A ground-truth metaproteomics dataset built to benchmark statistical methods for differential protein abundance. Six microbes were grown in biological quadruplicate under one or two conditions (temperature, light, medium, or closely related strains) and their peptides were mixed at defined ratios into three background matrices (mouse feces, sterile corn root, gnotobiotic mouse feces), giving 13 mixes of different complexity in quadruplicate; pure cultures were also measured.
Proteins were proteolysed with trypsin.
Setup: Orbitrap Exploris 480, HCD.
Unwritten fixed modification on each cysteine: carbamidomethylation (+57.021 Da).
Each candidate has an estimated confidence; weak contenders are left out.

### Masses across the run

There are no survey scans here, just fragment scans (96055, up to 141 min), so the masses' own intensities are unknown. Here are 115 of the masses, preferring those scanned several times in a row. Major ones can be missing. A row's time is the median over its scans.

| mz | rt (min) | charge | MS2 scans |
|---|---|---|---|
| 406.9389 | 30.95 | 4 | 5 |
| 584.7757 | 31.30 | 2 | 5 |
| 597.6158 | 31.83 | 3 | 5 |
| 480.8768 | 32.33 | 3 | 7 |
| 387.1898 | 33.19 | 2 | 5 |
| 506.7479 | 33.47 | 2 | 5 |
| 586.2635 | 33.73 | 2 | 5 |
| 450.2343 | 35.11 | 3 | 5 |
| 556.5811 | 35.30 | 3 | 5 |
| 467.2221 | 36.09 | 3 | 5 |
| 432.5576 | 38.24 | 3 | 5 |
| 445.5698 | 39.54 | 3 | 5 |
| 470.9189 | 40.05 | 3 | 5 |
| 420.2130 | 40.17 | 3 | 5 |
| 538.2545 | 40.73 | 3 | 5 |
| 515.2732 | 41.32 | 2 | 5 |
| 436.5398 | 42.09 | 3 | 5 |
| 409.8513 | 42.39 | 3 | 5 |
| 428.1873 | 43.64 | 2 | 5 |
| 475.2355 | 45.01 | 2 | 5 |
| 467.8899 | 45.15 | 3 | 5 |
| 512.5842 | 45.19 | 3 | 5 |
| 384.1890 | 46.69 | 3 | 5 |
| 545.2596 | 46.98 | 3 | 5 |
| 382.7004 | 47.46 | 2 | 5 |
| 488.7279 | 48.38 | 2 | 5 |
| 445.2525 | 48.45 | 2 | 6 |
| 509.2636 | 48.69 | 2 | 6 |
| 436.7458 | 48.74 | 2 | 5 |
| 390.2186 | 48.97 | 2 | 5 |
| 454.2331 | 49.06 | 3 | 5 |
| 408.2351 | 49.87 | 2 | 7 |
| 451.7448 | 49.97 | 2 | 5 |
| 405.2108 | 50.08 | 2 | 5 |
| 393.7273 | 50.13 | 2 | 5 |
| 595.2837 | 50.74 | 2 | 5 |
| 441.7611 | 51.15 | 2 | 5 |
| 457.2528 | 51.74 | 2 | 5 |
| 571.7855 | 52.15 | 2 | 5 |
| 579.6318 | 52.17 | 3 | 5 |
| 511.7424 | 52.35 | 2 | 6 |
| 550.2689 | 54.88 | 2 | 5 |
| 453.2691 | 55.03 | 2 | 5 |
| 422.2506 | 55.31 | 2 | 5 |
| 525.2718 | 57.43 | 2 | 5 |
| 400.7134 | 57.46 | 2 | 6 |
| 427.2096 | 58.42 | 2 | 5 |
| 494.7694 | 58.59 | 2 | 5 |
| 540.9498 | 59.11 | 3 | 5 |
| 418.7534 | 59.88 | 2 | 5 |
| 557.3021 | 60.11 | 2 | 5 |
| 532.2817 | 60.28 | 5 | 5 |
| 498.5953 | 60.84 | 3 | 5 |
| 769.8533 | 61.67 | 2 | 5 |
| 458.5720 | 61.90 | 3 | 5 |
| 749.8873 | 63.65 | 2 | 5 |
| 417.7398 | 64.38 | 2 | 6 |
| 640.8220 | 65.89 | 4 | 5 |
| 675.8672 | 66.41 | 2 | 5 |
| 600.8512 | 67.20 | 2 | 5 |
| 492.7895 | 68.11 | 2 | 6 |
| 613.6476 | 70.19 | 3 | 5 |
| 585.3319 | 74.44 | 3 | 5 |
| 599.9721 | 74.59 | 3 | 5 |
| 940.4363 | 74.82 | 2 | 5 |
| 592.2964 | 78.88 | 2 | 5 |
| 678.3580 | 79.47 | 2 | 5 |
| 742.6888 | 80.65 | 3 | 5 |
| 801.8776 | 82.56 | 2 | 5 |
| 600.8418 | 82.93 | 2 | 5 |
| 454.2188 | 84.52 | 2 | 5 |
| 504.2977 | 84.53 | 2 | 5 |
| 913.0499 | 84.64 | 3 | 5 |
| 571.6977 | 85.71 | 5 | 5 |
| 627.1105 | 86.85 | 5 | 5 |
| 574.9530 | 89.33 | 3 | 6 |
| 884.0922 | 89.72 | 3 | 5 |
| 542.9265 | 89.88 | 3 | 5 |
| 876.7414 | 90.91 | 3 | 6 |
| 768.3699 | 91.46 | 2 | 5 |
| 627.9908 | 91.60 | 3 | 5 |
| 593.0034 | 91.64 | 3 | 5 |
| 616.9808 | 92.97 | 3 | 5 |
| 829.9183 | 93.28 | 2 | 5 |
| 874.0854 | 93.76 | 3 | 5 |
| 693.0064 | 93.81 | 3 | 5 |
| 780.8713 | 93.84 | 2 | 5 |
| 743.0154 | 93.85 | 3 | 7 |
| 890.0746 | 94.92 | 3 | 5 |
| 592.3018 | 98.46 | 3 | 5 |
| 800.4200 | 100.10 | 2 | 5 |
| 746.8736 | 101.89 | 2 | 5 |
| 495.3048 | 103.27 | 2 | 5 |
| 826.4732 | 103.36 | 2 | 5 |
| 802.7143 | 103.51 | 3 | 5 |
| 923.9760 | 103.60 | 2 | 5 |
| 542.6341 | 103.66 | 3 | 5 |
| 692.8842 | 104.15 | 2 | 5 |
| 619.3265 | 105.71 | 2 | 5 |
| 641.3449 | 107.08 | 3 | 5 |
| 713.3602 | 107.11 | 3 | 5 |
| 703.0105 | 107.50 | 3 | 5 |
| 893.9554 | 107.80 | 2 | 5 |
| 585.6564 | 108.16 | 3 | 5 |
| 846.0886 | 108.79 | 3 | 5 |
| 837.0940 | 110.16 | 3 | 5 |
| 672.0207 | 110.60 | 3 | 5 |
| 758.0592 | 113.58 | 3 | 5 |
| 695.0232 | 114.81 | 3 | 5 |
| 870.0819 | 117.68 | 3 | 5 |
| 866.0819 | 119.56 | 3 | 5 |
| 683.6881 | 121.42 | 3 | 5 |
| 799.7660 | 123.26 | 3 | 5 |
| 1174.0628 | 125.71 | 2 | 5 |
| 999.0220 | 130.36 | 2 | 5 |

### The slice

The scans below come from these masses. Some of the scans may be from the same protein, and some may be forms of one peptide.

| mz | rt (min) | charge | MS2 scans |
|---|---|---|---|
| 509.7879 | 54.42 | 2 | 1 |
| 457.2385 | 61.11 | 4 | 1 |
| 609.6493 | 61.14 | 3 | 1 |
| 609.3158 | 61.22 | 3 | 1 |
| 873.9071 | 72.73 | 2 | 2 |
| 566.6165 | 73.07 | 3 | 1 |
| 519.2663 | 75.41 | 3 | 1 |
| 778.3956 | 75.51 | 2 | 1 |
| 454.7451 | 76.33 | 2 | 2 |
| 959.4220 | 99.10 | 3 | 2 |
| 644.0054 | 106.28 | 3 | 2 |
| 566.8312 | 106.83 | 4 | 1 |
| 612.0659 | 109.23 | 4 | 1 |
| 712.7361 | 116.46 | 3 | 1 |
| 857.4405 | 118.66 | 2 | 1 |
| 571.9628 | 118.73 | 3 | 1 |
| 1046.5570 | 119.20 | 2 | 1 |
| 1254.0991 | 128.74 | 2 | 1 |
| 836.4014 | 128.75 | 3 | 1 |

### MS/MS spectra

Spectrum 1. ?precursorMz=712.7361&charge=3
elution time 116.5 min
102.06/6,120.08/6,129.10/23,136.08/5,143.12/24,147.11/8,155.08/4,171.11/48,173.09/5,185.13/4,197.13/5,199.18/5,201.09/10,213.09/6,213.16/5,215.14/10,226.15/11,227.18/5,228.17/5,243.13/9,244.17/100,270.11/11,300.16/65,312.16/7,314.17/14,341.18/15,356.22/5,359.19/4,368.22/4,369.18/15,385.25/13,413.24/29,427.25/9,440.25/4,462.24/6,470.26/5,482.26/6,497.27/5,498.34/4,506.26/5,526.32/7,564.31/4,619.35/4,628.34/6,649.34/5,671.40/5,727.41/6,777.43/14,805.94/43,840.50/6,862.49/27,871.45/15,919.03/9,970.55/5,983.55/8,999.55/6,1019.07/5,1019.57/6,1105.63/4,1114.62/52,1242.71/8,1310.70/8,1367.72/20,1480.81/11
Best hit: VAEILGPDVKPGLEVIFDPK - near certain, 99%
Source protein: Putrescine-binding periplasmic protein (RL0763, Q1ML96, Rhizobium johnstonii)
Peak annotations: 244.17 is y2; 300.16 is b3; 1114.62 is y10; 171.11 is b2; 805.94 is y15²⁺; 413.24 is b4; 862.49 is y16²⁺; 143.12 is a2; 129.10 is y1-H2O; 369.18 is internal-GPDV; 341.18 is y3-H2O; 777.43 is y14²⁺; 314.17 is internal-AEI; 385.25 is a4; 270.11 is internal-GPD; 226.15 is y2-H2O; 215.14 is internal-EI-CO; 201.09 is internal-AE; 427.25 is internal-AEIL; 243.13 is internal-EI; 919.03 is y17²⁺; 983.55 is y18²⁺; 1242.71 is y11; 147.11 is y1; 526.32 is b5; 312.16 is internal-PDV; 1019.57 is y19²⁺ 13C; 120.08 is imm(F); 213.09 is internal-PD; 102.06 is imm(E); 999.55 is y9-H2O; 228.17 is internal-VK; 227.18 is internal-IL; 199.18 is internal-IL-CO; 173.09 is internal-AE-CO; 506.26 is y4; 671.40 is y12²⁺; 213.16 is internal-VI; 1019.07 is y19²⁺; 155.08 is internal-GP; 440.25 is internal-PDVK; 359.19 is y3; 619.35 is y5

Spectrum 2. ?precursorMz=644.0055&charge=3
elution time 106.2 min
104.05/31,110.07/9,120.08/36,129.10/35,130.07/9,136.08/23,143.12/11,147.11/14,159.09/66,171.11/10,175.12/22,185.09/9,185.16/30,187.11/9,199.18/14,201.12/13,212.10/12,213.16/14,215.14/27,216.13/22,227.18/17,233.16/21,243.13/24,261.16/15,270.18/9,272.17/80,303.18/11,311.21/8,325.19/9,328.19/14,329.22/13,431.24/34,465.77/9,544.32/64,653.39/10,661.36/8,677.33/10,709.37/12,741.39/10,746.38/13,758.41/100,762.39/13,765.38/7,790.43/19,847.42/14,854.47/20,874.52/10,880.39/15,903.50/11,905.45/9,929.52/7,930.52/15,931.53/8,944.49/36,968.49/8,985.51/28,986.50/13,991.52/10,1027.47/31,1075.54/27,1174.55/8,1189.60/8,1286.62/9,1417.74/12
Best hit: SKLPNISNMWDVIQQR picked at isotope +1 - toss-up, 50%; or SKLPNLSNMWDVIQQR picked at isotope +1 - toss-up, 50%
Source protein: Putrescine-binding periplasmic protein (RL0763, Q1ML96, Rhizobium johnstonii)
Peak annotations, assuming the first: 758.41 is y6; 159.09 is imm(W); 544.32 is y4; 944.49 is y7; 431.24 is y3; 104.05 is imm(M); 185.16 is internal-VI-CO; 985.51 is b9; 1075.54 is y8; 175.12 is y1; 216.13 is b2; 854.47 is b8; 328.19 is internal-DVI; 213.16 is internal-VI; 329.22 is b3; 201.12 is internal-IS; 212.10 is internal-PN; 303.18 is y2; 741.39 is y6-NH3; 653.39 is b6; 325.19 is internal-LPN; 1286.62 is b11; 311.21 is b3-H2O; 1189.60 is y9; 968.49 is b9-NH3

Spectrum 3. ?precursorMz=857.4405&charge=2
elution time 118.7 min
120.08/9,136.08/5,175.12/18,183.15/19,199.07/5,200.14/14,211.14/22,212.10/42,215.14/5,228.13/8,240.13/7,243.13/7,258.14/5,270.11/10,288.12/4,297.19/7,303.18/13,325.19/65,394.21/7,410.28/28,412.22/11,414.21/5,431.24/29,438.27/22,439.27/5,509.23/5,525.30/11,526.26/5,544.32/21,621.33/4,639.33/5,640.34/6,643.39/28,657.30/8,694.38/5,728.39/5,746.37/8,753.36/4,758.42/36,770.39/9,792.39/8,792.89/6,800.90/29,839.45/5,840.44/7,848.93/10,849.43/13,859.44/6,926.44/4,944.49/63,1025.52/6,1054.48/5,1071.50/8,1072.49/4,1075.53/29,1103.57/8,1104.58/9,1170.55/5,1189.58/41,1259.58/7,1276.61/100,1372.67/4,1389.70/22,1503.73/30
Best hit: LPNISNMWDVIQQR - toss-up, 50%; or LPNLSNMWDVIQQR - toss-up, 50%
Source protein: Putrescine-binding periplasmic protein (RL0763, Q1ML96, Rhizobium johnstonii)
Peak annotations, assuming the first: 1276.61 is y10; 325.19 is b3; 944.49 is y7; 212.10 is internal-PN; 1189.58 is y9; 758.42 is y6; 1503.73 is y12; 431.24 is y3; 1075.53 is y8; 800.90 is y13²⁺; 410.28 is a4; 643.39 is y5; 438.27 is b4; 1389.70 is y11; 211.14 is b2; 544.32 is y4; 183.15 is a2; 175.12 is y1; 200.14 is internal-NI-CO; 849.43 is parent-NH3²⁺ 13C; 303.18 is y2; 525.30 is b5; 412.22 is internal-PNIS; 848.93 is parent-NH3²⁺; 770.39 is b7; 657.30 is internal-PNISNM; 228.13 is internal-NI; 1071.50 is b9; 1259.58 is y10-NH3; 297.19 is a3; 414.21 is y3-NH3; 526.26 is internal-PNISN; 1372.67 is y11-NH3; 753.36 is b7-NH3; 621.33 is b6-H2O

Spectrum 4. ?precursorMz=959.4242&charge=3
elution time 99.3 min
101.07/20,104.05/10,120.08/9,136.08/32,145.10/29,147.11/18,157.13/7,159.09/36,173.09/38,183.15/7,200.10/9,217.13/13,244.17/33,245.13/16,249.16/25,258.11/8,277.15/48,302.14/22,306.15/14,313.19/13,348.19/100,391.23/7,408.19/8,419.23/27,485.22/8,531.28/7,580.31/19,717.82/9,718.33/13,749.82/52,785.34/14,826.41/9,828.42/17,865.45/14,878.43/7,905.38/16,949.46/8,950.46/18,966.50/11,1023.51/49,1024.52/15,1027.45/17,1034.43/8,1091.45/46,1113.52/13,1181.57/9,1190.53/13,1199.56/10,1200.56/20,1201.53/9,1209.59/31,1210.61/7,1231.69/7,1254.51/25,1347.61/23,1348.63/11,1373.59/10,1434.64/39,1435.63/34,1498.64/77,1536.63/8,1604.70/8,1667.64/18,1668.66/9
Best hit: TAEYDAGNEHAVDYMWGTDGIGYNVK - very likely, 90%
Source protein: Putrescine-binding periplasmic protein (RL0763, Q1ML96, Rhizobium johnstonii)
Peak annotations: 1023.51 is y10; 173.09 is b2; 159.09 is imm(W); 136.08 is imm(Y); 1209.59 is y11; 145.10 is a2; 302.14 is b3; 580.31 is y5; 147.11 is y1; 1667.64 is b15; 865.45 is y8; 1113.52 is y20²⁺; 966.50 is y9; 104.05 is imm(M); 1536.63 is b14; 949.46 is y9-NH3
Probable co-eluting peptide: LYAAPFYGESSM[+15.9949]VM[+15.9949]YR, charge 2, m/z 958.94; its peaks: 277.15 is b2; 348.19 is b3; 419.23 is b4; 485.22 is y3; 826.41 is b7; 1034.43 is y8; 1091.45 is y9; 1254.51 is y10; 1498.64 is y12

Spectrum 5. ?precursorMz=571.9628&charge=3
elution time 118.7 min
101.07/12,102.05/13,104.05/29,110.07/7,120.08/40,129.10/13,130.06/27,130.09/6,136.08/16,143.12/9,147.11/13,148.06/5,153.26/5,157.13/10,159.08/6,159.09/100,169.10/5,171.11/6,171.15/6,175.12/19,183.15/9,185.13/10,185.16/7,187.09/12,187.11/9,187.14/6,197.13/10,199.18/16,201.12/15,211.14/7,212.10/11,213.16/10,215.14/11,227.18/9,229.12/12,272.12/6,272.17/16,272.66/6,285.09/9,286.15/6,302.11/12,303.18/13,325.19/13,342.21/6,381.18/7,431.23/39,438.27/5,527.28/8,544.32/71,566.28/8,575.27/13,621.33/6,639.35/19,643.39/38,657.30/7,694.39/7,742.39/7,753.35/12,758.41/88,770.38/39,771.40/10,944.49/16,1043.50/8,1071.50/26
Best hit: LPNISNMWDVIQQR - toss-up, 50%; or LPNLSNMWDVIQQR - toss-up, 50%
Source protein: Putrescine-binding periplasmic protein (RL0763, Q1ML96, Rhizobium johnstonii)
Peak annotations, assuming the first: 159.09 is imm(W); 758.41 is y6; 544.32 is y4; 770.38 is b7; 431.23 is y3; 643.39 is y5; 104.05 is imm(M); 1071.50 is b9; 639.35 is b6; 175.12 is y1; 944.49 is y7; 201.12 is internal-IS; 325.19 is b3; 303.18 is y2; 753.35 is b7-NH3; 101.07 is imm(Q); 302.11 is internal-WD; 212.10 is internal-PN; 213.16 is internal-VI; 183.15 is a2; 1043.50 is a9; 566.28 is parent-NH3³⁺; 657.30 is internal-PNISNM; 211.14 is b2; 185.16 is internal-VI-CO; 742.39 is a7; 621.33 is b6-H2O; 286.15 is y2-NH3; 272.66 is y4²⁺; 438.27 is b4

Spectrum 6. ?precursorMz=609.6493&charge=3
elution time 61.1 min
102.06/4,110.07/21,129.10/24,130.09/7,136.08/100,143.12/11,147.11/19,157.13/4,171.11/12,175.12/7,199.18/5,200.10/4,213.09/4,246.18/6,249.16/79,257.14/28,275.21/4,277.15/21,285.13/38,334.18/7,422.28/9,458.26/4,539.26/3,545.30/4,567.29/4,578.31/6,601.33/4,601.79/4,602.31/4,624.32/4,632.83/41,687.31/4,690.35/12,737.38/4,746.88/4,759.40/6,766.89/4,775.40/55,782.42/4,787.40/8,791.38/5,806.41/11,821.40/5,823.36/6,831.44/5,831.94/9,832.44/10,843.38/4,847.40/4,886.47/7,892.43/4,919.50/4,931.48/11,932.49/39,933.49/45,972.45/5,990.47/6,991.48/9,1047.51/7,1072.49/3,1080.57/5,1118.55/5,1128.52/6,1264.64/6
Best hit: YLGLDPNSTKAEDFKK picked at isotope +1 - near certain, 99%
Source protein: Putrescine-binding periplasmic protein (RL0763, Q1ML96, Rhizobium johnstonii)
Peak annotations: 136.08 is imm(Y); 249.16 is a2; 775.40 is y14²⁺; 632.83 is y11²⁺; 129.10 is y1-H2O; 277.15 is b2; 147.11 is y1; 690.35 is y12²⁺; 171.11 is internal-LG; 143.12 is internal-LG-CO; 832.44 is y15²⁺ 13C; 831.94 is y15²⁺; 422.28 is y3; 130.09 is y1-NH3; 334.18 is b3; 1264.64 is y11; 737.38 is y6; 624.32 is y11-NH3²⁺; 213.09 is internal-DP; 766.89 is y14-NH3²⁺; 746.88 is y13²⁺; 275.21 is y2; 102.06 is imm(E)

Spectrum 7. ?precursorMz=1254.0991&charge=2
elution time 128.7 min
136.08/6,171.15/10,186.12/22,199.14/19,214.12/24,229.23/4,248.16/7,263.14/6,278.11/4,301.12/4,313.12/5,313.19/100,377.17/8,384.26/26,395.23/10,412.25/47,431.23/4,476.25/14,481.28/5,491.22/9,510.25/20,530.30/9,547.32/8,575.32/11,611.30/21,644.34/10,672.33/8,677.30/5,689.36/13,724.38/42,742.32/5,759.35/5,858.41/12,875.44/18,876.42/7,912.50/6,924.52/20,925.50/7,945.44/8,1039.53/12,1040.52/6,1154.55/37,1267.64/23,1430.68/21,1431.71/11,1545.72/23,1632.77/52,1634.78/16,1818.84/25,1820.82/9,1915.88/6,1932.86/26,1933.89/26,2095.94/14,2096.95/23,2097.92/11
Best hit: VVNVYNWSDYIDDSILTDFTK - near certain, 99%
Source protein: Putrescine-binding periplasmic protein (RL0763, Q1ML96, Rhizobium johnstonii)
Peak annotations: 313.19 is b3; 1632.77 is y14; 412.25 is b4; 724.38 is y6; 1154.55 is y10; 1932.86 is y16; 384.26 is a4; 1818.84 is y15; 214.12 is internal-VN; 2096.95 is y17 13C; 1267.64 is y11; 1545.72 is y13; 186.12 is internal-VN-CO; 1430.68 is y12; 611.30 is y5; 924.52 is y8; 510.25 is y4; 199.14 is b2; 875.44 is b7; 476.25 is internal-VNVY; 2095.94 is y17; 689.36 is b6; 858.41 is b7-NH3; 1039.53 is y9; 575.32 is b5; 395.23 is y3; 171.15 is a2; 491.22 is internal-NVYN; 672.33 is b6-NH3; 547.32 is a5; 945.44 is b8-NH3; 248.16 is y2; 1915.88 is y16-NH3; 136.08 is imm(Y); 263.14 is internal-VY; 278.11 is internal-YN

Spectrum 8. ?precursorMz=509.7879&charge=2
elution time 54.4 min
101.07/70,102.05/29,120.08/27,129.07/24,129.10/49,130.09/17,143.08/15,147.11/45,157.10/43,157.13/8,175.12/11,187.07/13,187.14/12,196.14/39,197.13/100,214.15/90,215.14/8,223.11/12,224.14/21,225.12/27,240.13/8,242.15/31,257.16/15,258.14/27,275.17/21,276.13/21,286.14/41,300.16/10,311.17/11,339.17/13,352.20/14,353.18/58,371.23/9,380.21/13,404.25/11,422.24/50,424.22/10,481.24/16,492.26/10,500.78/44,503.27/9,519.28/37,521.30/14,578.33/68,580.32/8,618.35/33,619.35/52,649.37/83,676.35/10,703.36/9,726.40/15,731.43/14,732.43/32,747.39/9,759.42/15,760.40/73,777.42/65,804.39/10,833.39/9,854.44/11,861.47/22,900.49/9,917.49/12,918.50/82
Best hit: QIQAGVFQK - near certain, 99%
Source protein: Putrescine-binding periplasmic protein (RL0763, Q1ML96, Rhizobium johnstonii)
Peak annotations: 214.15 is a2; 649.37 is y6; 760.40 is y7-NH3; 101.07 is a1; 578.33 is y5; 777.42 is y7; 353.18 is b3-NH3; 422.24 is y3; 129.10 is y1-H2O; 147.11 is y1; 500.78 is parent-H2O²⁺; 157.10 is internal-GV; 242.15 is b2; 258.14 is y2-NH3; 120.08 is imm(F); 225.12 is b2-NH3; 129.07 is internal-AG; 224.14 is b2-H2O; 275.17 is y2; 276.13 is internal-FQ; 130.09 is y1-NH3; 481.24 is b5-NH3; 726.40 is b7-H2O; 257.16 is y2-H2O; 521.30 is y4; 352.20 is b3-H2O; 424.22 is b4-NH3

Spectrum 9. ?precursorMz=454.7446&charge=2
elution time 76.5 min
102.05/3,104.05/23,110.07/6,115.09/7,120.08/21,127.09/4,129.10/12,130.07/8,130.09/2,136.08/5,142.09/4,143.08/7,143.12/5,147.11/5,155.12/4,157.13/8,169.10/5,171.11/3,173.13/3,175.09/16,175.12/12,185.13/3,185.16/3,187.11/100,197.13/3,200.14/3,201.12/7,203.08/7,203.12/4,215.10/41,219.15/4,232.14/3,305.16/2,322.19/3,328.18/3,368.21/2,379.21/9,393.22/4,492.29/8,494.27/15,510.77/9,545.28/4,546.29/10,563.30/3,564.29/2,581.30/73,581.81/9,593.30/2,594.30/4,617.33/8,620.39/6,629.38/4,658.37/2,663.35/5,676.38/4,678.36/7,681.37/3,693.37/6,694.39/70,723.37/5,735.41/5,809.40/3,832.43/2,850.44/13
Best hit: DVISTAFR - near certain, 99%
Source protein: Putrescine-binding periplasmic protein (RL0763, Q1ML96, Rhizobium johnstonii)
Peak annotations: 187.11 is a2; 581.30 is y5; 694.39 is y6; 215.10 is b2; 120.08 is imm(F); 494.27 is y4; 175.12 is y1; 201.12 is internal-IS; 393.22 is y3; 676.38 is y6-H2O; 173.13 is internal-IS-CO; 328.18 is b3; 322.19 is y2; 305.16 is y2-NH3
Probable co-eluting peptide: MAAAGLDDKLFGR, charge 3, m/z 455.57; its peaks: 203.08 is b2; 232.14 is y2; 379.21 is y3; 492.29 is y4; 620.39 is y5; 735.41 is y6; 850.44 is y7

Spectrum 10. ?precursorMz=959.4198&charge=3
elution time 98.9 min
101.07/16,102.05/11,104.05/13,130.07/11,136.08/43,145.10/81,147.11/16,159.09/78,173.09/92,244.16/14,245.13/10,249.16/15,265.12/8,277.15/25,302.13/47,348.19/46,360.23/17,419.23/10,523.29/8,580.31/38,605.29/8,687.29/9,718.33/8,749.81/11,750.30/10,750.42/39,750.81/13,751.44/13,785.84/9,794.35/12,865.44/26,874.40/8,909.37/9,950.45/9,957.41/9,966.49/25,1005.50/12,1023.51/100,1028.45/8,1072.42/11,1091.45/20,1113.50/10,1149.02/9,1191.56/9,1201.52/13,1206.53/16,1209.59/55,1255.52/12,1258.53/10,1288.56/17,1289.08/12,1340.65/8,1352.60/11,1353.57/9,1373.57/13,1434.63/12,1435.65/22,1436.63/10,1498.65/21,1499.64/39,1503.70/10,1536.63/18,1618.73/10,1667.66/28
Same precursor as scan 4 and at about the same time. The peaks in common include that scan's b15, y1, y5, y8, y9, y10, y11 and y20²⁺.
Best hit: TAEYDAGNEHAVDYMWGTDGIGYNVK - near certain, 99%
Source protein: Putrescine-binding periplasmic protein (RL0763, Q1ML96, Rhizobium johnstonii)
Peak annotations: 1023.51 is y10; 173.09 is b2; 145.10 is a2; 159.09 is imm(W); 1209.59 is y11; 302.13 is b3; 136.08 is imm(Y); 750.42 is y7; 580.31 is y5; 1667.66 is b15; 865.44 is y8; 966.49 is y9; 1536.63 is b14; 360.23 is y3; 1206.53 is y22²⁺; 147.11 is y1; 1373.57 is b13; 104.05 is imm(M); 1005.50 is y10-H2O; 102.05 is imm(E); 1352.60 is y24²⁺; 1618.73 is y14; 1113.50 is y20²⁺; 1258.53 is b12; 1503.70 is y13; 1191.56 is y11-H2O; 687.29 is b13²⁺; 1149.02 is y21²⁺; 1340.65 is y12; 605.29 is y11²⁺; 523.29 is y4

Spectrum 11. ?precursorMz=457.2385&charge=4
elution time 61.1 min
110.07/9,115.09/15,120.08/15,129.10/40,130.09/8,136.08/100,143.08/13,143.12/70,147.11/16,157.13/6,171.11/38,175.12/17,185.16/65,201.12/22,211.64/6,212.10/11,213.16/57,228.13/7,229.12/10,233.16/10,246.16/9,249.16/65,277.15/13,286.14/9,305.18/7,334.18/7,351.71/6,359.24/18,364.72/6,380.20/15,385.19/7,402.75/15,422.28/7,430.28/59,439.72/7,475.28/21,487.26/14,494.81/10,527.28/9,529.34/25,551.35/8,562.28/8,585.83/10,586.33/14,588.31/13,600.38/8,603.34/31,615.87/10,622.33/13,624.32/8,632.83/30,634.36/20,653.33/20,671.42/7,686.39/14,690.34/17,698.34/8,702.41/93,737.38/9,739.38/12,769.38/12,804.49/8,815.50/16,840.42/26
Best hit: YLGLDPNSTKAEDFKK - near certain, 99%
Source protein: Putrescine-binding periplasmic protein (RL0763, Q1ML96, Rhizobium johnstonii)
Peak annotations: 136.08 is imm(Y); 249.16 is a2; 129.10 is y1-H2O; 632.83 is y11²⁺; 840.42 is b15²⁺; 690.34 is y12²⁺; 147.11 is y1; 120.08 is imm(F); 277.15 is b2; 737.38 is y6; 527.28 is y9²⁺; 286.14 is internal-GLD; 624.32 is y11-NH3²⁺; 130.09 is y1-NH3; 562.28 is b5; 334.18 is b3; 422.28 is y3; 211.64 is y3²⁺
Probable co-eluting peptide: TPDRVEAAVALAR, charge 3, m/z 456.93; its peaks: 175.12 is y1; 246.16 is y2; 359.24 is y3; 430.28 is y4; 529.34 is y5; 600.38 is y6; 671.42 is y7; 698.34 is b6

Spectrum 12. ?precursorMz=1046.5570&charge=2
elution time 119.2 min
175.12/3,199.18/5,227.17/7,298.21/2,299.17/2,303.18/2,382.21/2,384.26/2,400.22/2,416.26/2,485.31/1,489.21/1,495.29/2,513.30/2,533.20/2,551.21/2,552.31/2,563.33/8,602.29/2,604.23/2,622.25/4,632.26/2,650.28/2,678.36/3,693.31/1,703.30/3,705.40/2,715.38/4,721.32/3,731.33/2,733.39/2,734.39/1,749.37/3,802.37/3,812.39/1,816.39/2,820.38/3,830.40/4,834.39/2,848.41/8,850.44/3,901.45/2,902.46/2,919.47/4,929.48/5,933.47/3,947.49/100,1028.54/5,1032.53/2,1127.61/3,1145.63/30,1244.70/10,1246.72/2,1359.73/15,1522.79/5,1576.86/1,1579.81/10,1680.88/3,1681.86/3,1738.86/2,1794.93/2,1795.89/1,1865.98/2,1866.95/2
Best hit: LLAGGTGYDVVVPTADFLQR - near certain, 99%
Source protein: Putrescine-binding periplasmic protein (RL0763, Q1ML96, Rhizobium johnstonii)
Peak annotations: 947.49 is b10; 1145.63 is b12; 1359.73 is y12; 1244.70 is y11; 1579.81 is y14; 563.33 is y4; 848.41 is b9; 227.17 is b2; 199.18 is a2; 929.48 is b10-H2O; 1522.79 is y13; 1028.54 is b11-H2O; 830.40 is b9-H2O; 715.38 is b8-H2O; 175.12 is y1; 678.36 is y5; 1127.61 is b12-H2O; 933.47 is y18²⁺; 850.44 is y7; 1680.88 is y15; 495.29 is b6-H2O; 299.17 is internal-LAGG; 513.30 is b6; 733.39 is b8; 705.40 is a8; 552.31 is b7-H2O; 303.18 is y2; 298.21 is b3; 416.26 is y3; 485.31 is a6

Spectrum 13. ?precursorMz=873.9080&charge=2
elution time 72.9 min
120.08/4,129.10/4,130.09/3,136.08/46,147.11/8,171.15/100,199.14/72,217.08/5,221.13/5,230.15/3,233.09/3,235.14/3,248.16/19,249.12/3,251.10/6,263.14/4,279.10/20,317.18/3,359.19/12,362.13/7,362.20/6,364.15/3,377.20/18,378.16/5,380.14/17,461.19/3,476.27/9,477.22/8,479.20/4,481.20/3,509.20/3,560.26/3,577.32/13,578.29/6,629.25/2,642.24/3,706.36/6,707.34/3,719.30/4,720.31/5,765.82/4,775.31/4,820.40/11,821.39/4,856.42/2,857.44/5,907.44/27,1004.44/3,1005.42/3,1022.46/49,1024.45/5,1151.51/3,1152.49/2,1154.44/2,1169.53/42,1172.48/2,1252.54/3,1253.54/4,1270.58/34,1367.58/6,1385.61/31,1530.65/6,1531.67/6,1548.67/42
Best hit: VVYDTFDSNETVETK - near certain, 99%
Source protein: Putrescine-binding periplasmic protein (RL0763, Q1ML96, Rhizobium johnstonii)
Peak annotations: 171.15 is a2; 199.14 is b2; 1022.46 is y9; 136.08 is imm(Y); 1548.67 is y13; 1169.53 is y10; 1270.58 is y11; 1385.61 is y12; 907.44 is y8; 279.10 is internal-YD; 248.16 is y2; 377.20 is y3; 380.14 is internal-YDT; 577.32 is y5; 359.19 is y3-H2O; 820.40 is y7; 476.27 is y4; 147.11 is y1; 362.13 is internal-YDT-H2O; 706.36 is y6; 251.10 is internal-YD-CO; 1530.65 is y13-H2O; 217.08 is internal-DT; 221.13 is internal-TF-CO; 1253.54 is b11-H2O; 263.14 is internal-VY; 129.10 is y1-H2O; 120.08 is imm(F); 235.14 is internal-VY-CO; 130.09 is y1-NH3; 707.34 is b6-H2O; 249.12 is internal-TF; 1151.51 is y10-H2O; 230.15 is y2-H2O

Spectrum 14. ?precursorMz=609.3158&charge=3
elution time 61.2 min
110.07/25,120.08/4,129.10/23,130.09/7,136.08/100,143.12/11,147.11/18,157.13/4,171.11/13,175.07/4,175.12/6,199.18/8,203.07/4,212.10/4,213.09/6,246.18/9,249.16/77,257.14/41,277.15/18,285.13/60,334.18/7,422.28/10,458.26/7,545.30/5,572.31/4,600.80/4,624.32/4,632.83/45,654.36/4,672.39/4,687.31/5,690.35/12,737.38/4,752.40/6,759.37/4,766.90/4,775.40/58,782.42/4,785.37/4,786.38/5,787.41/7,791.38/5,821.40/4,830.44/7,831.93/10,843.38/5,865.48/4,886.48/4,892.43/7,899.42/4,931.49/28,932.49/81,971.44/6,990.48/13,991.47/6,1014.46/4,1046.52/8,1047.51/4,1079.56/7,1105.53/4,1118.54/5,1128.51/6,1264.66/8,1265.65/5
Same neutral mass as scan 11, at another charge and at about the same time. Recurring here: that scan's b2, b3, y1, y3, y6, y11²⁺ and y12²⁺.
Best hit: YLGLDPNSTKAEDFKK - near certain, 99%
Source protein: Putrescine-binding periplasmic protein (RL0763, Q1ML96, Rhizobium johnstonii)
Peak annotations: 136.08 is imm(Y); 249.16 is a2; 775.40 is y14²⁺; 632.83 is y11²⁺; 129.10 is y1-H2O; 277.15 is b2; 147.11 is y1; 171.11 is internal-LG; 690.35 is y12²⁺; 143.12 is internal-LG-CO; 422.28 is y3; 831.93 is y15²⁺; 1264.66 is y11; 130.09 is y1-NH3; 334.18 is b3; 213.09 is internal-DP; 843.38 is b8-NH3; 120.08 is imm(F); 737.38 is y6; 624.32 is y11-NH3²⁺; 865.48 is y7; 212.10 is internal-PN

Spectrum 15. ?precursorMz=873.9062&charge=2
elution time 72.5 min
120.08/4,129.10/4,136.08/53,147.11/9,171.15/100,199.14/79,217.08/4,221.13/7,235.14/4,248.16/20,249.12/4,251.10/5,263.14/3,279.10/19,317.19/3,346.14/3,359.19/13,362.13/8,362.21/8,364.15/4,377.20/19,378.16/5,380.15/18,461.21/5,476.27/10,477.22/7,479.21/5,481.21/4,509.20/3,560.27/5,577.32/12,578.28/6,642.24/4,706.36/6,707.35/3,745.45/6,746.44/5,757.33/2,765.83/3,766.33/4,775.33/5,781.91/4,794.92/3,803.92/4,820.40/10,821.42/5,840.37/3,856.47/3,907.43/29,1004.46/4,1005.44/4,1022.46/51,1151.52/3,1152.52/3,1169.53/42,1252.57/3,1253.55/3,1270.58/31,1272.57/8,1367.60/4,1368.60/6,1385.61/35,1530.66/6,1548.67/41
Same precursor as scan 13 and at about the same time. Recurring here: that scan's y6, y7, y8, y9, y10, y11, y12 and y13.
Best hit: VVYDTFDSNETVETK - near certain, 99%
Source protein: Putrescine-binding periplasmic protein (RL0763, Q1ML96, Rhizobium johnstonii)
Peak annotations: 171.15 is a2; 199.14 is b2; 136.08 is imm(Y); 1022.46 is y9; 1169.53 is y10; 1548.67 is y13; 1385.61 is y12; 1270.58 is y11; 907.43 is y8; 248.16 is y2; 279.10 is internal-YD; 377.20 is y3; 380.15 is internal-YDT; 359.19 is y3-H2O; 577.32 is y5; 820.40 is y7; 476.27 is y4; 147.11 is y1; 362.21 is b3; 362.13 is internal-YDT-H2O; 221.13 is internal-TF-CO; 1368.60 is y12-H2O 13C; 578.28 is b5; 1530.66 is y13-H2O; 706.36 is y6; 251.10 is internal-YD-CO; 560.27 is b5-H2O; 479.21 is internal-VYDT; 1367.60 is y12-H2O; 364.15 is internal-DTF; 766.33 is y13-H2O²⁺ 13C; 1004.46 is y9-H2O; 235.14 is internal-VY-CO; 217.08 is internal-DT; 249.12 is internal-TF; 1005.44 is y9-NH3; 129.10 is y1-H2O; 120.08 is imm(F); 840.37 is b7; 263.14 is internal-VY; 1152.52 is y10-H2O 13C; 1252.57 is y11-H2O; 765.83 is y13-H2O²⁺; 346.14 is internal-DTF-H2O; 1151.52 is y10-H2O

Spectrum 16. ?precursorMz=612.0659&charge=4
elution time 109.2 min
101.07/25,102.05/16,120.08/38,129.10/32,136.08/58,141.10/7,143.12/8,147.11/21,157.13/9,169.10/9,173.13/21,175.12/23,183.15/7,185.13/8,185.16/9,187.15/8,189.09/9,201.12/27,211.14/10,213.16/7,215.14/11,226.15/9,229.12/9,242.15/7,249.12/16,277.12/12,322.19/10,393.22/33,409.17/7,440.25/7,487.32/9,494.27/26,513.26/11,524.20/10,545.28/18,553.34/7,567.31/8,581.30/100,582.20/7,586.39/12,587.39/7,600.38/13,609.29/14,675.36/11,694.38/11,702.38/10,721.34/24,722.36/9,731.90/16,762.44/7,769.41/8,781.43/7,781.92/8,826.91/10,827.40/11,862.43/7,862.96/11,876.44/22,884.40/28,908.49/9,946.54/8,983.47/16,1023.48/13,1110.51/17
Relative to scan 9, this peptide measures about 1536.76 Da heavier. The peaks in common include scan 9's y1, y2, y3, y4, y5 and y6.
Best hit: FKDCGIYVLDTPKDVISTAFR - near certain, 99%
Source protein: Putrescine-binding periplasmic protein (RL0763, Q1ML96, Rhizobium johnstonii)
Peak annotations: 581.30 is y5; 136.08 is imm(Y); 120.08 is imm(F); 393.22 is y3; 884.40 is b7; 201.12 is internal-IS; 494.27 is y4; 721.34 is b6; 175.12 is y1; 876.44 is b15²⁺; 173.13 is internal-IS-CO; 731.90 is y13²⁺; 983.47 is b8; 513.26 is b13³⁺; 694.38 is y6; 675.36 is y12²⁺; 862.96 is y15²⁺; 322.19 is y2; 826.91 is b14²⁺; 189.09 is internal-ST; 185.16 is internal-VL-CO; 908.49 is y8; 229.12 is internal-LD; 226.15 is internal-PK; 567.31 is y10²⁺; 781.43 is y14²⁺; 213.16 is internal-VL; 553.34 is internal-PKDVI

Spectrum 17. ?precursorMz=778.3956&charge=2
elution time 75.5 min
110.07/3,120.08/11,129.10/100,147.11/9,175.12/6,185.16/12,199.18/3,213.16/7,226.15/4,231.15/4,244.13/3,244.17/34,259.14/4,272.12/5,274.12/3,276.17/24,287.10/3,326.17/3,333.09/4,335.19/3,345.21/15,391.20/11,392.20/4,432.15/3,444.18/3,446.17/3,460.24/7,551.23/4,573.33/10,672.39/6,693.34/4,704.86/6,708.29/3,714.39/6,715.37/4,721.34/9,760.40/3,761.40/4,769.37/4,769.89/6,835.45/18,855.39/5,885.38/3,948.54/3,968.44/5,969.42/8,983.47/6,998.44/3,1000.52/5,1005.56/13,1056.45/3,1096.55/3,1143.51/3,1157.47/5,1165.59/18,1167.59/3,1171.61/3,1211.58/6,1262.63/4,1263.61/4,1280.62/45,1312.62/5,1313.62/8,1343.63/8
Best hit: FKDCGIYVLDTPK - near certain, 99%
Source protein: Putrescine-binding periplasmic protein (RL0763, Q1ML96, Rhizobium johnstonii)
Peak annotations: 129.10 is y1-H2O; 1280.62 is y11; 244.17 is y2; 276.17 is b2; 835.45 is y7; 1165.59 is y10; 345.21 is y3; 1005.56 is y9; 185.16 is internal-VL-CO; 120.08 is imm(F); 391.20 is b3; 573.33 is y5; 147.11 is y1; 721.34 is b6; 1313.62 is b11 13C; 213.16 is internal-VL; 460.24 is y4; 1211.58 is b10; 983.47 is b8; 704.86 is y12²⁺; 672.39 is y6; 1312.62 is b11; 226.15 is y2-H2O; 693.34 is a6; 551.23 is b4; 259.14 is b2-NH3; 333.09 is internal-DCG; 948.54 is y8; 446.17 is internal-DCGI; 1096.55 is b9

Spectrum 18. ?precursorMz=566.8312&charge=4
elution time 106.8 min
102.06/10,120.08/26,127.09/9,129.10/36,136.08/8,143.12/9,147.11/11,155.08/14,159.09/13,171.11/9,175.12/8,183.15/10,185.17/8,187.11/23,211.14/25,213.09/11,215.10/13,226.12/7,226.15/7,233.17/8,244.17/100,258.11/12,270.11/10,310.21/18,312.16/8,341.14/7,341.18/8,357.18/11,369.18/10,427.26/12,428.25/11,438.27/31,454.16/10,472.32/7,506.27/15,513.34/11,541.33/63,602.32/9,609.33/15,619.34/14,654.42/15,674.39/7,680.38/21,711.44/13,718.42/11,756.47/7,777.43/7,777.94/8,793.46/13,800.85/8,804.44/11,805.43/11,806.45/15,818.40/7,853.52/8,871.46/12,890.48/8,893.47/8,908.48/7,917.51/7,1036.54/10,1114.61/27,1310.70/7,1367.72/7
Relative to scan 1, this peptide measures about 128.11 Da heavier. The peaks in common include scan 1's y1, y2, y4, y5, y10 and y14²⁺. Moved by the same mass: that scan's b5 to 654.42 (b6 here).
Best hit: KVAEILGPDVKPGLEVIFDPK - near certain, 99%
Source protein: Putrescine-binding periplasmic protein (RL0763, Q1ML96, Rhizobium johnstonii)
Peak annotations: 244.17 is y2; 541.33 is b5; 129.10 is y1-H2O; 1114.61 is y10; 120.08 is imm(F); 211.14 is b2-NH3; 187.11 is internal-DV-CO; 654.42 is b6; 506.27 is y4; 155.08 is internal-GP; 619.34 is y5; 215.10 is internal-DV; 711.44 is b7; 428.25 is b4; 213.09 is internal-PD; 718.42 is y6; 513.34 is a5; 147.11 is y1; 102.06 is imm(E); 270.11 is internal-GPD; 369.18 is internal-GPDV; 127.09 is internal-GP-CO; 171.11 is internal-VA; 602.32 is y5-NH3; 143.12 is internal-VA-CO; 312.16 is internal-PDV; 777.94 is y14²⁺ 13C; 341.18 is y3-H2O; 226.15 is y2-H2O; 777.43 is y14²⁺; 674.39 is b19³⁺

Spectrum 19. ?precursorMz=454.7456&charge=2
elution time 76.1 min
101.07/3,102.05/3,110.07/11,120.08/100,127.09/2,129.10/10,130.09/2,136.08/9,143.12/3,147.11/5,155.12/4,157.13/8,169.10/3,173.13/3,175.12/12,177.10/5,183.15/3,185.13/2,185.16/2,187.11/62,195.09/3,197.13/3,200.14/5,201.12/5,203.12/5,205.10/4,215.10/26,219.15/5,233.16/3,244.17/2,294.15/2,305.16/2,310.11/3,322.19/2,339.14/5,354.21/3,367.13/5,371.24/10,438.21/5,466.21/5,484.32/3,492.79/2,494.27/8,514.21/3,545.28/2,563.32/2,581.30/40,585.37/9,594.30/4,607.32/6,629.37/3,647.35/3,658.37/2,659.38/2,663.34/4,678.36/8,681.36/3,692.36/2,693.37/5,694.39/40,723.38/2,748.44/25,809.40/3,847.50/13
Same precursor as scan 9 and at about the same time. The peaks in common include scan 9's b2, y1, y2, y4, y5 and y6.
Best hit: DVISTAFR - near certain, 98%
Source protein: Putrescine-binding periplasmic protein (RL0763, Q1ML96, Rhizobium johnstonii)
Peak annotations: 120.08 is imm(F); 187.11 is a2; 694.39 is y6; 581.30 is y5; 215.10 is b2; 175.12 is y1; 494.27 is y4; 201.12 is internal-IS; 173.13 is internal-IS-CO; 305.16 is y2-NH3; 322.19 is y2

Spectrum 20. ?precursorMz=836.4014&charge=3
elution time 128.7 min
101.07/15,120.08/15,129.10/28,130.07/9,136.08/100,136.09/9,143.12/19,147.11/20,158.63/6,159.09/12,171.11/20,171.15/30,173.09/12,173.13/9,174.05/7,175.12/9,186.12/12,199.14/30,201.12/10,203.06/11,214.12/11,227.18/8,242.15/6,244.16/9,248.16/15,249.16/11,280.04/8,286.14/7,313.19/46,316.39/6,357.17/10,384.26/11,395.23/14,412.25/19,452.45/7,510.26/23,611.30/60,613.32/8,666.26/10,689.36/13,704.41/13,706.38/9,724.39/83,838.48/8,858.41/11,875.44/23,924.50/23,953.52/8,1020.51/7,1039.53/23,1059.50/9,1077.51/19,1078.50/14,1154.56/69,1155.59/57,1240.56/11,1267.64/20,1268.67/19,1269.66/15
Same neutral mass as scan 7, at another charge and at about the same time. Shared peaks include that scan's y3, y4, y5, y6, y8, y9, y10 and y11.
Best hit: VVNVYNWSDYIDDSILTDFTK - near certain, 99%
Source protein: Putrescine-binding periplasmic protein (RL0763, Q1ML96, Rhizobium johnstonii)
Peak annotations: 136.08 is imm(Y); 724.39 is y6; 1154.56 is y10; 611.30 is y5; 313.19 is b3; 199.14 is b2; 171.15 is a2; 129.10 is y1-H2O; 1039.53 is y9; 510.26 is y4; 924.50 is y8; 875.44 is b7; 147.11 is y1; 1267.64 is y11; 1077.51 is b9; 412.25 is b4; 120.08 is imm(F); 248.16 is y2; 395.23 is y3; 689.36 is b6; 159.09 is imm(W); 186.12 is internal-VN-CO; 858.41 is b7-NH3; 214.12 is internal-VN; 203.06 is internal-SD; 1240.56 is b10; 384.26 is a4; 201.12 is internal-SI; 173.13 is internal-SI-CO; 1059.50 is b9-H2O; 706.38 is y6-H2O; 227.18 is internal-IL

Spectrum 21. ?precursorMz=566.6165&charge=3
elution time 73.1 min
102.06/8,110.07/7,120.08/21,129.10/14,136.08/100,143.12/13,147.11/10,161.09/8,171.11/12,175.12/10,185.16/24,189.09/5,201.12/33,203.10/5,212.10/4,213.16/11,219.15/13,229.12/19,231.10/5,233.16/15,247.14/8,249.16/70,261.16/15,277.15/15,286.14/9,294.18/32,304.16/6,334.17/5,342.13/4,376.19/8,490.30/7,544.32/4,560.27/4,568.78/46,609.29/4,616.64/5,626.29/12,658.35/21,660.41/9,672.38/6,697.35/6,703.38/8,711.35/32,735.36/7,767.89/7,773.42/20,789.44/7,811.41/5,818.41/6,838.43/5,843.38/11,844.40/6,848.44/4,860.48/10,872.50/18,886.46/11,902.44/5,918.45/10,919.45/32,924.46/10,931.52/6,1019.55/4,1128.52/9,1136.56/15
Relative to scan 11, the neutral mass is about 128.10 Da lighter. Shared peaks include scan 11's b2, b3 and y1. Shifted by that mass, divided by the ion's charge: that scan's y3 to 294.18 (y2 here), y6 to 609.29 (y5 here), y11²⁺ to 568.78 (y10²⁺ here), y12²⁺ to 626.29 (y11²⁺ here).
Best hit: YLGLDPNSTKAEDFK - near certain, 99%
Source protein: Putrescine-binding periplasmic protein (RL0763, Q1ML96, Rhizobium johnstonii)
Peak annotations: 136.08 is imm(Y); 249.16 is a2; 568.78 is y10²⁺; 711.35 is y13²⁺; 294.18 is y2; 120.08 is imm(F); 277.15 is b2; 1136.56 is y10; 129.10 is y1-H2O; 143.12 is internal-LG-CO; 171.11 is internal-LG; 626.29 is y11²⁺; 843.38 is b8-NH3; 147.11 is y1; 286.14 is internal-GLD; 161.09 is internal-ST-CO; 102.06 is imm(E); 767.89 is y14²⁺; 189.09 is internal-ST; 838.43 is y7; 334.17 is b3; 212.10 is internal-PN; 560.27 is y10-NH3²⁺; 609.29 is y5
Probable co-eluting peptide: VETSPEDIHGMHAAEGILTTR, charge 4, m/z 566.78; its peaks: 175.12 is y1; 229.12 is b2; 490.30 is y4; 660.41 is y6; 789.44 is y7; 860.48 is y8; 931.52 is y9

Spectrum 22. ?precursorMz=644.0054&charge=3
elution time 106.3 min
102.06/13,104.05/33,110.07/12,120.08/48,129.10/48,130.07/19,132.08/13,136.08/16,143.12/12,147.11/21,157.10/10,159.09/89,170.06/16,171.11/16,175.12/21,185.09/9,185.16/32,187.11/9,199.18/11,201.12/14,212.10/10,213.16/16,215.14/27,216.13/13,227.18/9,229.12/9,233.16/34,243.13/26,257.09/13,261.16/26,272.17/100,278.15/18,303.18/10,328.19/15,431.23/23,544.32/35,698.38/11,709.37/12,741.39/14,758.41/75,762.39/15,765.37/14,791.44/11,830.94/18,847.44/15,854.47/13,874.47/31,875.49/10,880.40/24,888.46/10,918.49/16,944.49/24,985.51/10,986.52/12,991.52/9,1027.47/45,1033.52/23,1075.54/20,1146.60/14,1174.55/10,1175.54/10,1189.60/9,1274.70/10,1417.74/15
Best hit: SKLPNISNMWDVIQQR picked at isotope +1 - toss-up, 50%; or SKLPNLSNMWDVIQQR picked at isotope +1 - toss-up, 50%
Source protein: Putrescine-binding periplasmic protein (RL0763, Q1ML96, Rhizobium johnstonii)
Peak annotations, assuming the first: 159.09 is imm(W); 758.41 is y6; 544.32 is y4; 104.05 is imm(M); 944.49 is y7; 431.23 is y3; 175.12 is y1; 1075.54 is y8; 328.19 is internal-DVI; 741.39 is y6-NH3; 854.47 is b8; 216.13 is b2; 986.52 is b9 13C; 985.51 is b9; 303.18 is y2

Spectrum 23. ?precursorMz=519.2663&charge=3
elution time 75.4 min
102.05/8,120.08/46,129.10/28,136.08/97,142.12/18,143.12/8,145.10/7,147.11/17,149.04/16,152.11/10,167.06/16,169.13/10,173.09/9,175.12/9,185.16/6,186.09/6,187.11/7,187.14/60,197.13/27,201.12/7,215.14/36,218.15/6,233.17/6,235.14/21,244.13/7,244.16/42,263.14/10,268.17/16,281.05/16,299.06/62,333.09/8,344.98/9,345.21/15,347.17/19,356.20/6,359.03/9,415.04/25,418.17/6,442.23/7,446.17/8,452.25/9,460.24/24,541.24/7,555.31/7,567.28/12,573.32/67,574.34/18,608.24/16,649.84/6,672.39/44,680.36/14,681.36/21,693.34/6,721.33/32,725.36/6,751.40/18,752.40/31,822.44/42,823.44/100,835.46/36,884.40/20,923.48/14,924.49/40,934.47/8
Same neutral mass as scan 17, at another charge and at about the same time. The peaks in common include that scan's b6, y1, y2, y3, y4, y5, y6 and y7.
Best hit: FKDCGIYVLDTPK - near certain, 99%
Source protein: Putrescine-binding periplasmic protein (RL0763, Q1ML96, Rhizobium johnstonii)
Peak annotations: 136.08 is imm(Y); 573.32 is y5; 120.08 is imm(F); 672.39 is y6; 244.16 is y2; 835.46 is y7; 721.33 is b6; 129.10 is y1-H2O; 460.24 is y4; 884.40 is b7; 147.11 is y1; 608.24 is b5; 345.21 is y3; 333.09 is internal-DCG; 446.17 is internal-DCGI; 442.23 is y4-H2O; 555.31 is y5-H2O; 693.34 is a6
Probable co-eluting peptide: LTAALDSFAK, charge 2, m/z 518.79; its peaks: 215.14 is b2; 218.15 is y2; 452.25 is y4; 567.28 is y5; 680.36 is y6; 751.40 is y7; 822.44 is y8; 923.48 is y9

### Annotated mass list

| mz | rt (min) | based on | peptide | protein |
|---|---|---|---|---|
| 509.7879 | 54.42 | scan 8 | QIQAGVFQK | Putrescine-binding periplasmic protein (Q1ML96) |
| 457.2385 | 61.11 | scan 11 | YLGLDPNSTKAEDFKK | Putrescine-binding periplasmic protein (Q1ML96) |
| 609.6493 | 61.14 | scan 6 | YLGLDPNSTKAEDFKK picked at isotope +1 | Putrescine-binding periplasmic protein (Q1ML96) |
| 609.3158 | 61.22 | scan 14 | YLGLDPNSTKAEDFKK | Putrescine-binding periplasmic protein (Q1ML96) |
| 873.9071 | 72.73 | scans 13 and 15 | VVYDTFDSNETVETK | Putrescine-binding periplasmic protein (Q1ML96) |
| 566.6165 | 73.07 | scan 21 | YLGLDPNSTKAEDFK | Putrescine-binding periplasmic protein (Q1ML96) |
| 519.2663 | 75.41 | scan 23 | FKDCGIYVLDTPK | Putrescine-binding periplasmic protein (Q1ML96) |
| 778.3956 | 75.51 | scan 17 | FKDCGIYVLDTPK | Putrescine-binding periplasmic protein (Q1ML96) |
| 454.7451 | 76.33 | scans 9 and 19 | DVISTAFR | Putrescine-binding periplasmic protein (Q1ML96) |
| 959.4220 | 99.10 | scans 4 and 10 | TAEYDAGNEHAVDYMWGTDGIGYNVK | Putrescine-binding periplasmic protein (Q1ML96) |
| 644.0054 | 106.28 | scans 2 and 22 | SKLPNISNMWDVIQQR picked at isotope +1 (I or L uncertain) | Putrescine-binding periplasmic protein (Q1ML96) |
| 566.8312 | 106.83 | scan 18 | KVAEILGPDVKPGLEVIFDPK | Putrescine-binding periplasmic protein (Q1ML96) |
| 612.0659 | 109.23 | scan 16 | FKDCGIYVLDTPKDVISTAFR | Putrescine-binding periplasmic protein (Q1ML96) |
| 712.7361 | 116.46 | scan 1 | VAEILGPDVKPGLEVIFDPK | Putrescine-binding periplasmic protein (Q1ML96) |
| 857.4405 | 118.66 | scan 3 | LPNISNMWDVIQQR (I or L uncertain) | Putrescine-binding periplasmic protein (Q1ML96) |
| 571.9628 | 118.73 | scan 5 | LPNISNMWDVIQQR (I or L uncertain) | Putrescine-binding periplasmic protein (Q1ML96) |
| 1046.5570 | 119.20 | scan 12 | LLAGGTGYDVVVPTADFLQR | Putrescine-binding periplasmic protein (Q1ML96) |
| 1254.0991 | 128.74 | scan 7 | VVNVYNWSDYIDDSILTDFTK | Putrescine-binding periplasmic protein (Q1ML96) |
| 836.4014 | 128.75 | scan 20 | VVNVYNWSDYIDDSILTDFTK | Putrescine-binding periplasmic protein (Q1ML96) |

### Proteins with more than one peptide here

- Scans 1, 2, 3, 4, 5, 6, 7, 8, 9, 10, 11, 12, 13, 14, 15, 16, 17, 18, 19, 20, 21, 22 and 23: 14 peptides of Putrescine-binding periplasmic protein (RL0763, Q1ML96, Rhizobium johnstonii). These scans cover residues 28-48, 54-97, 101-163 and 168-204 of its 365 residues.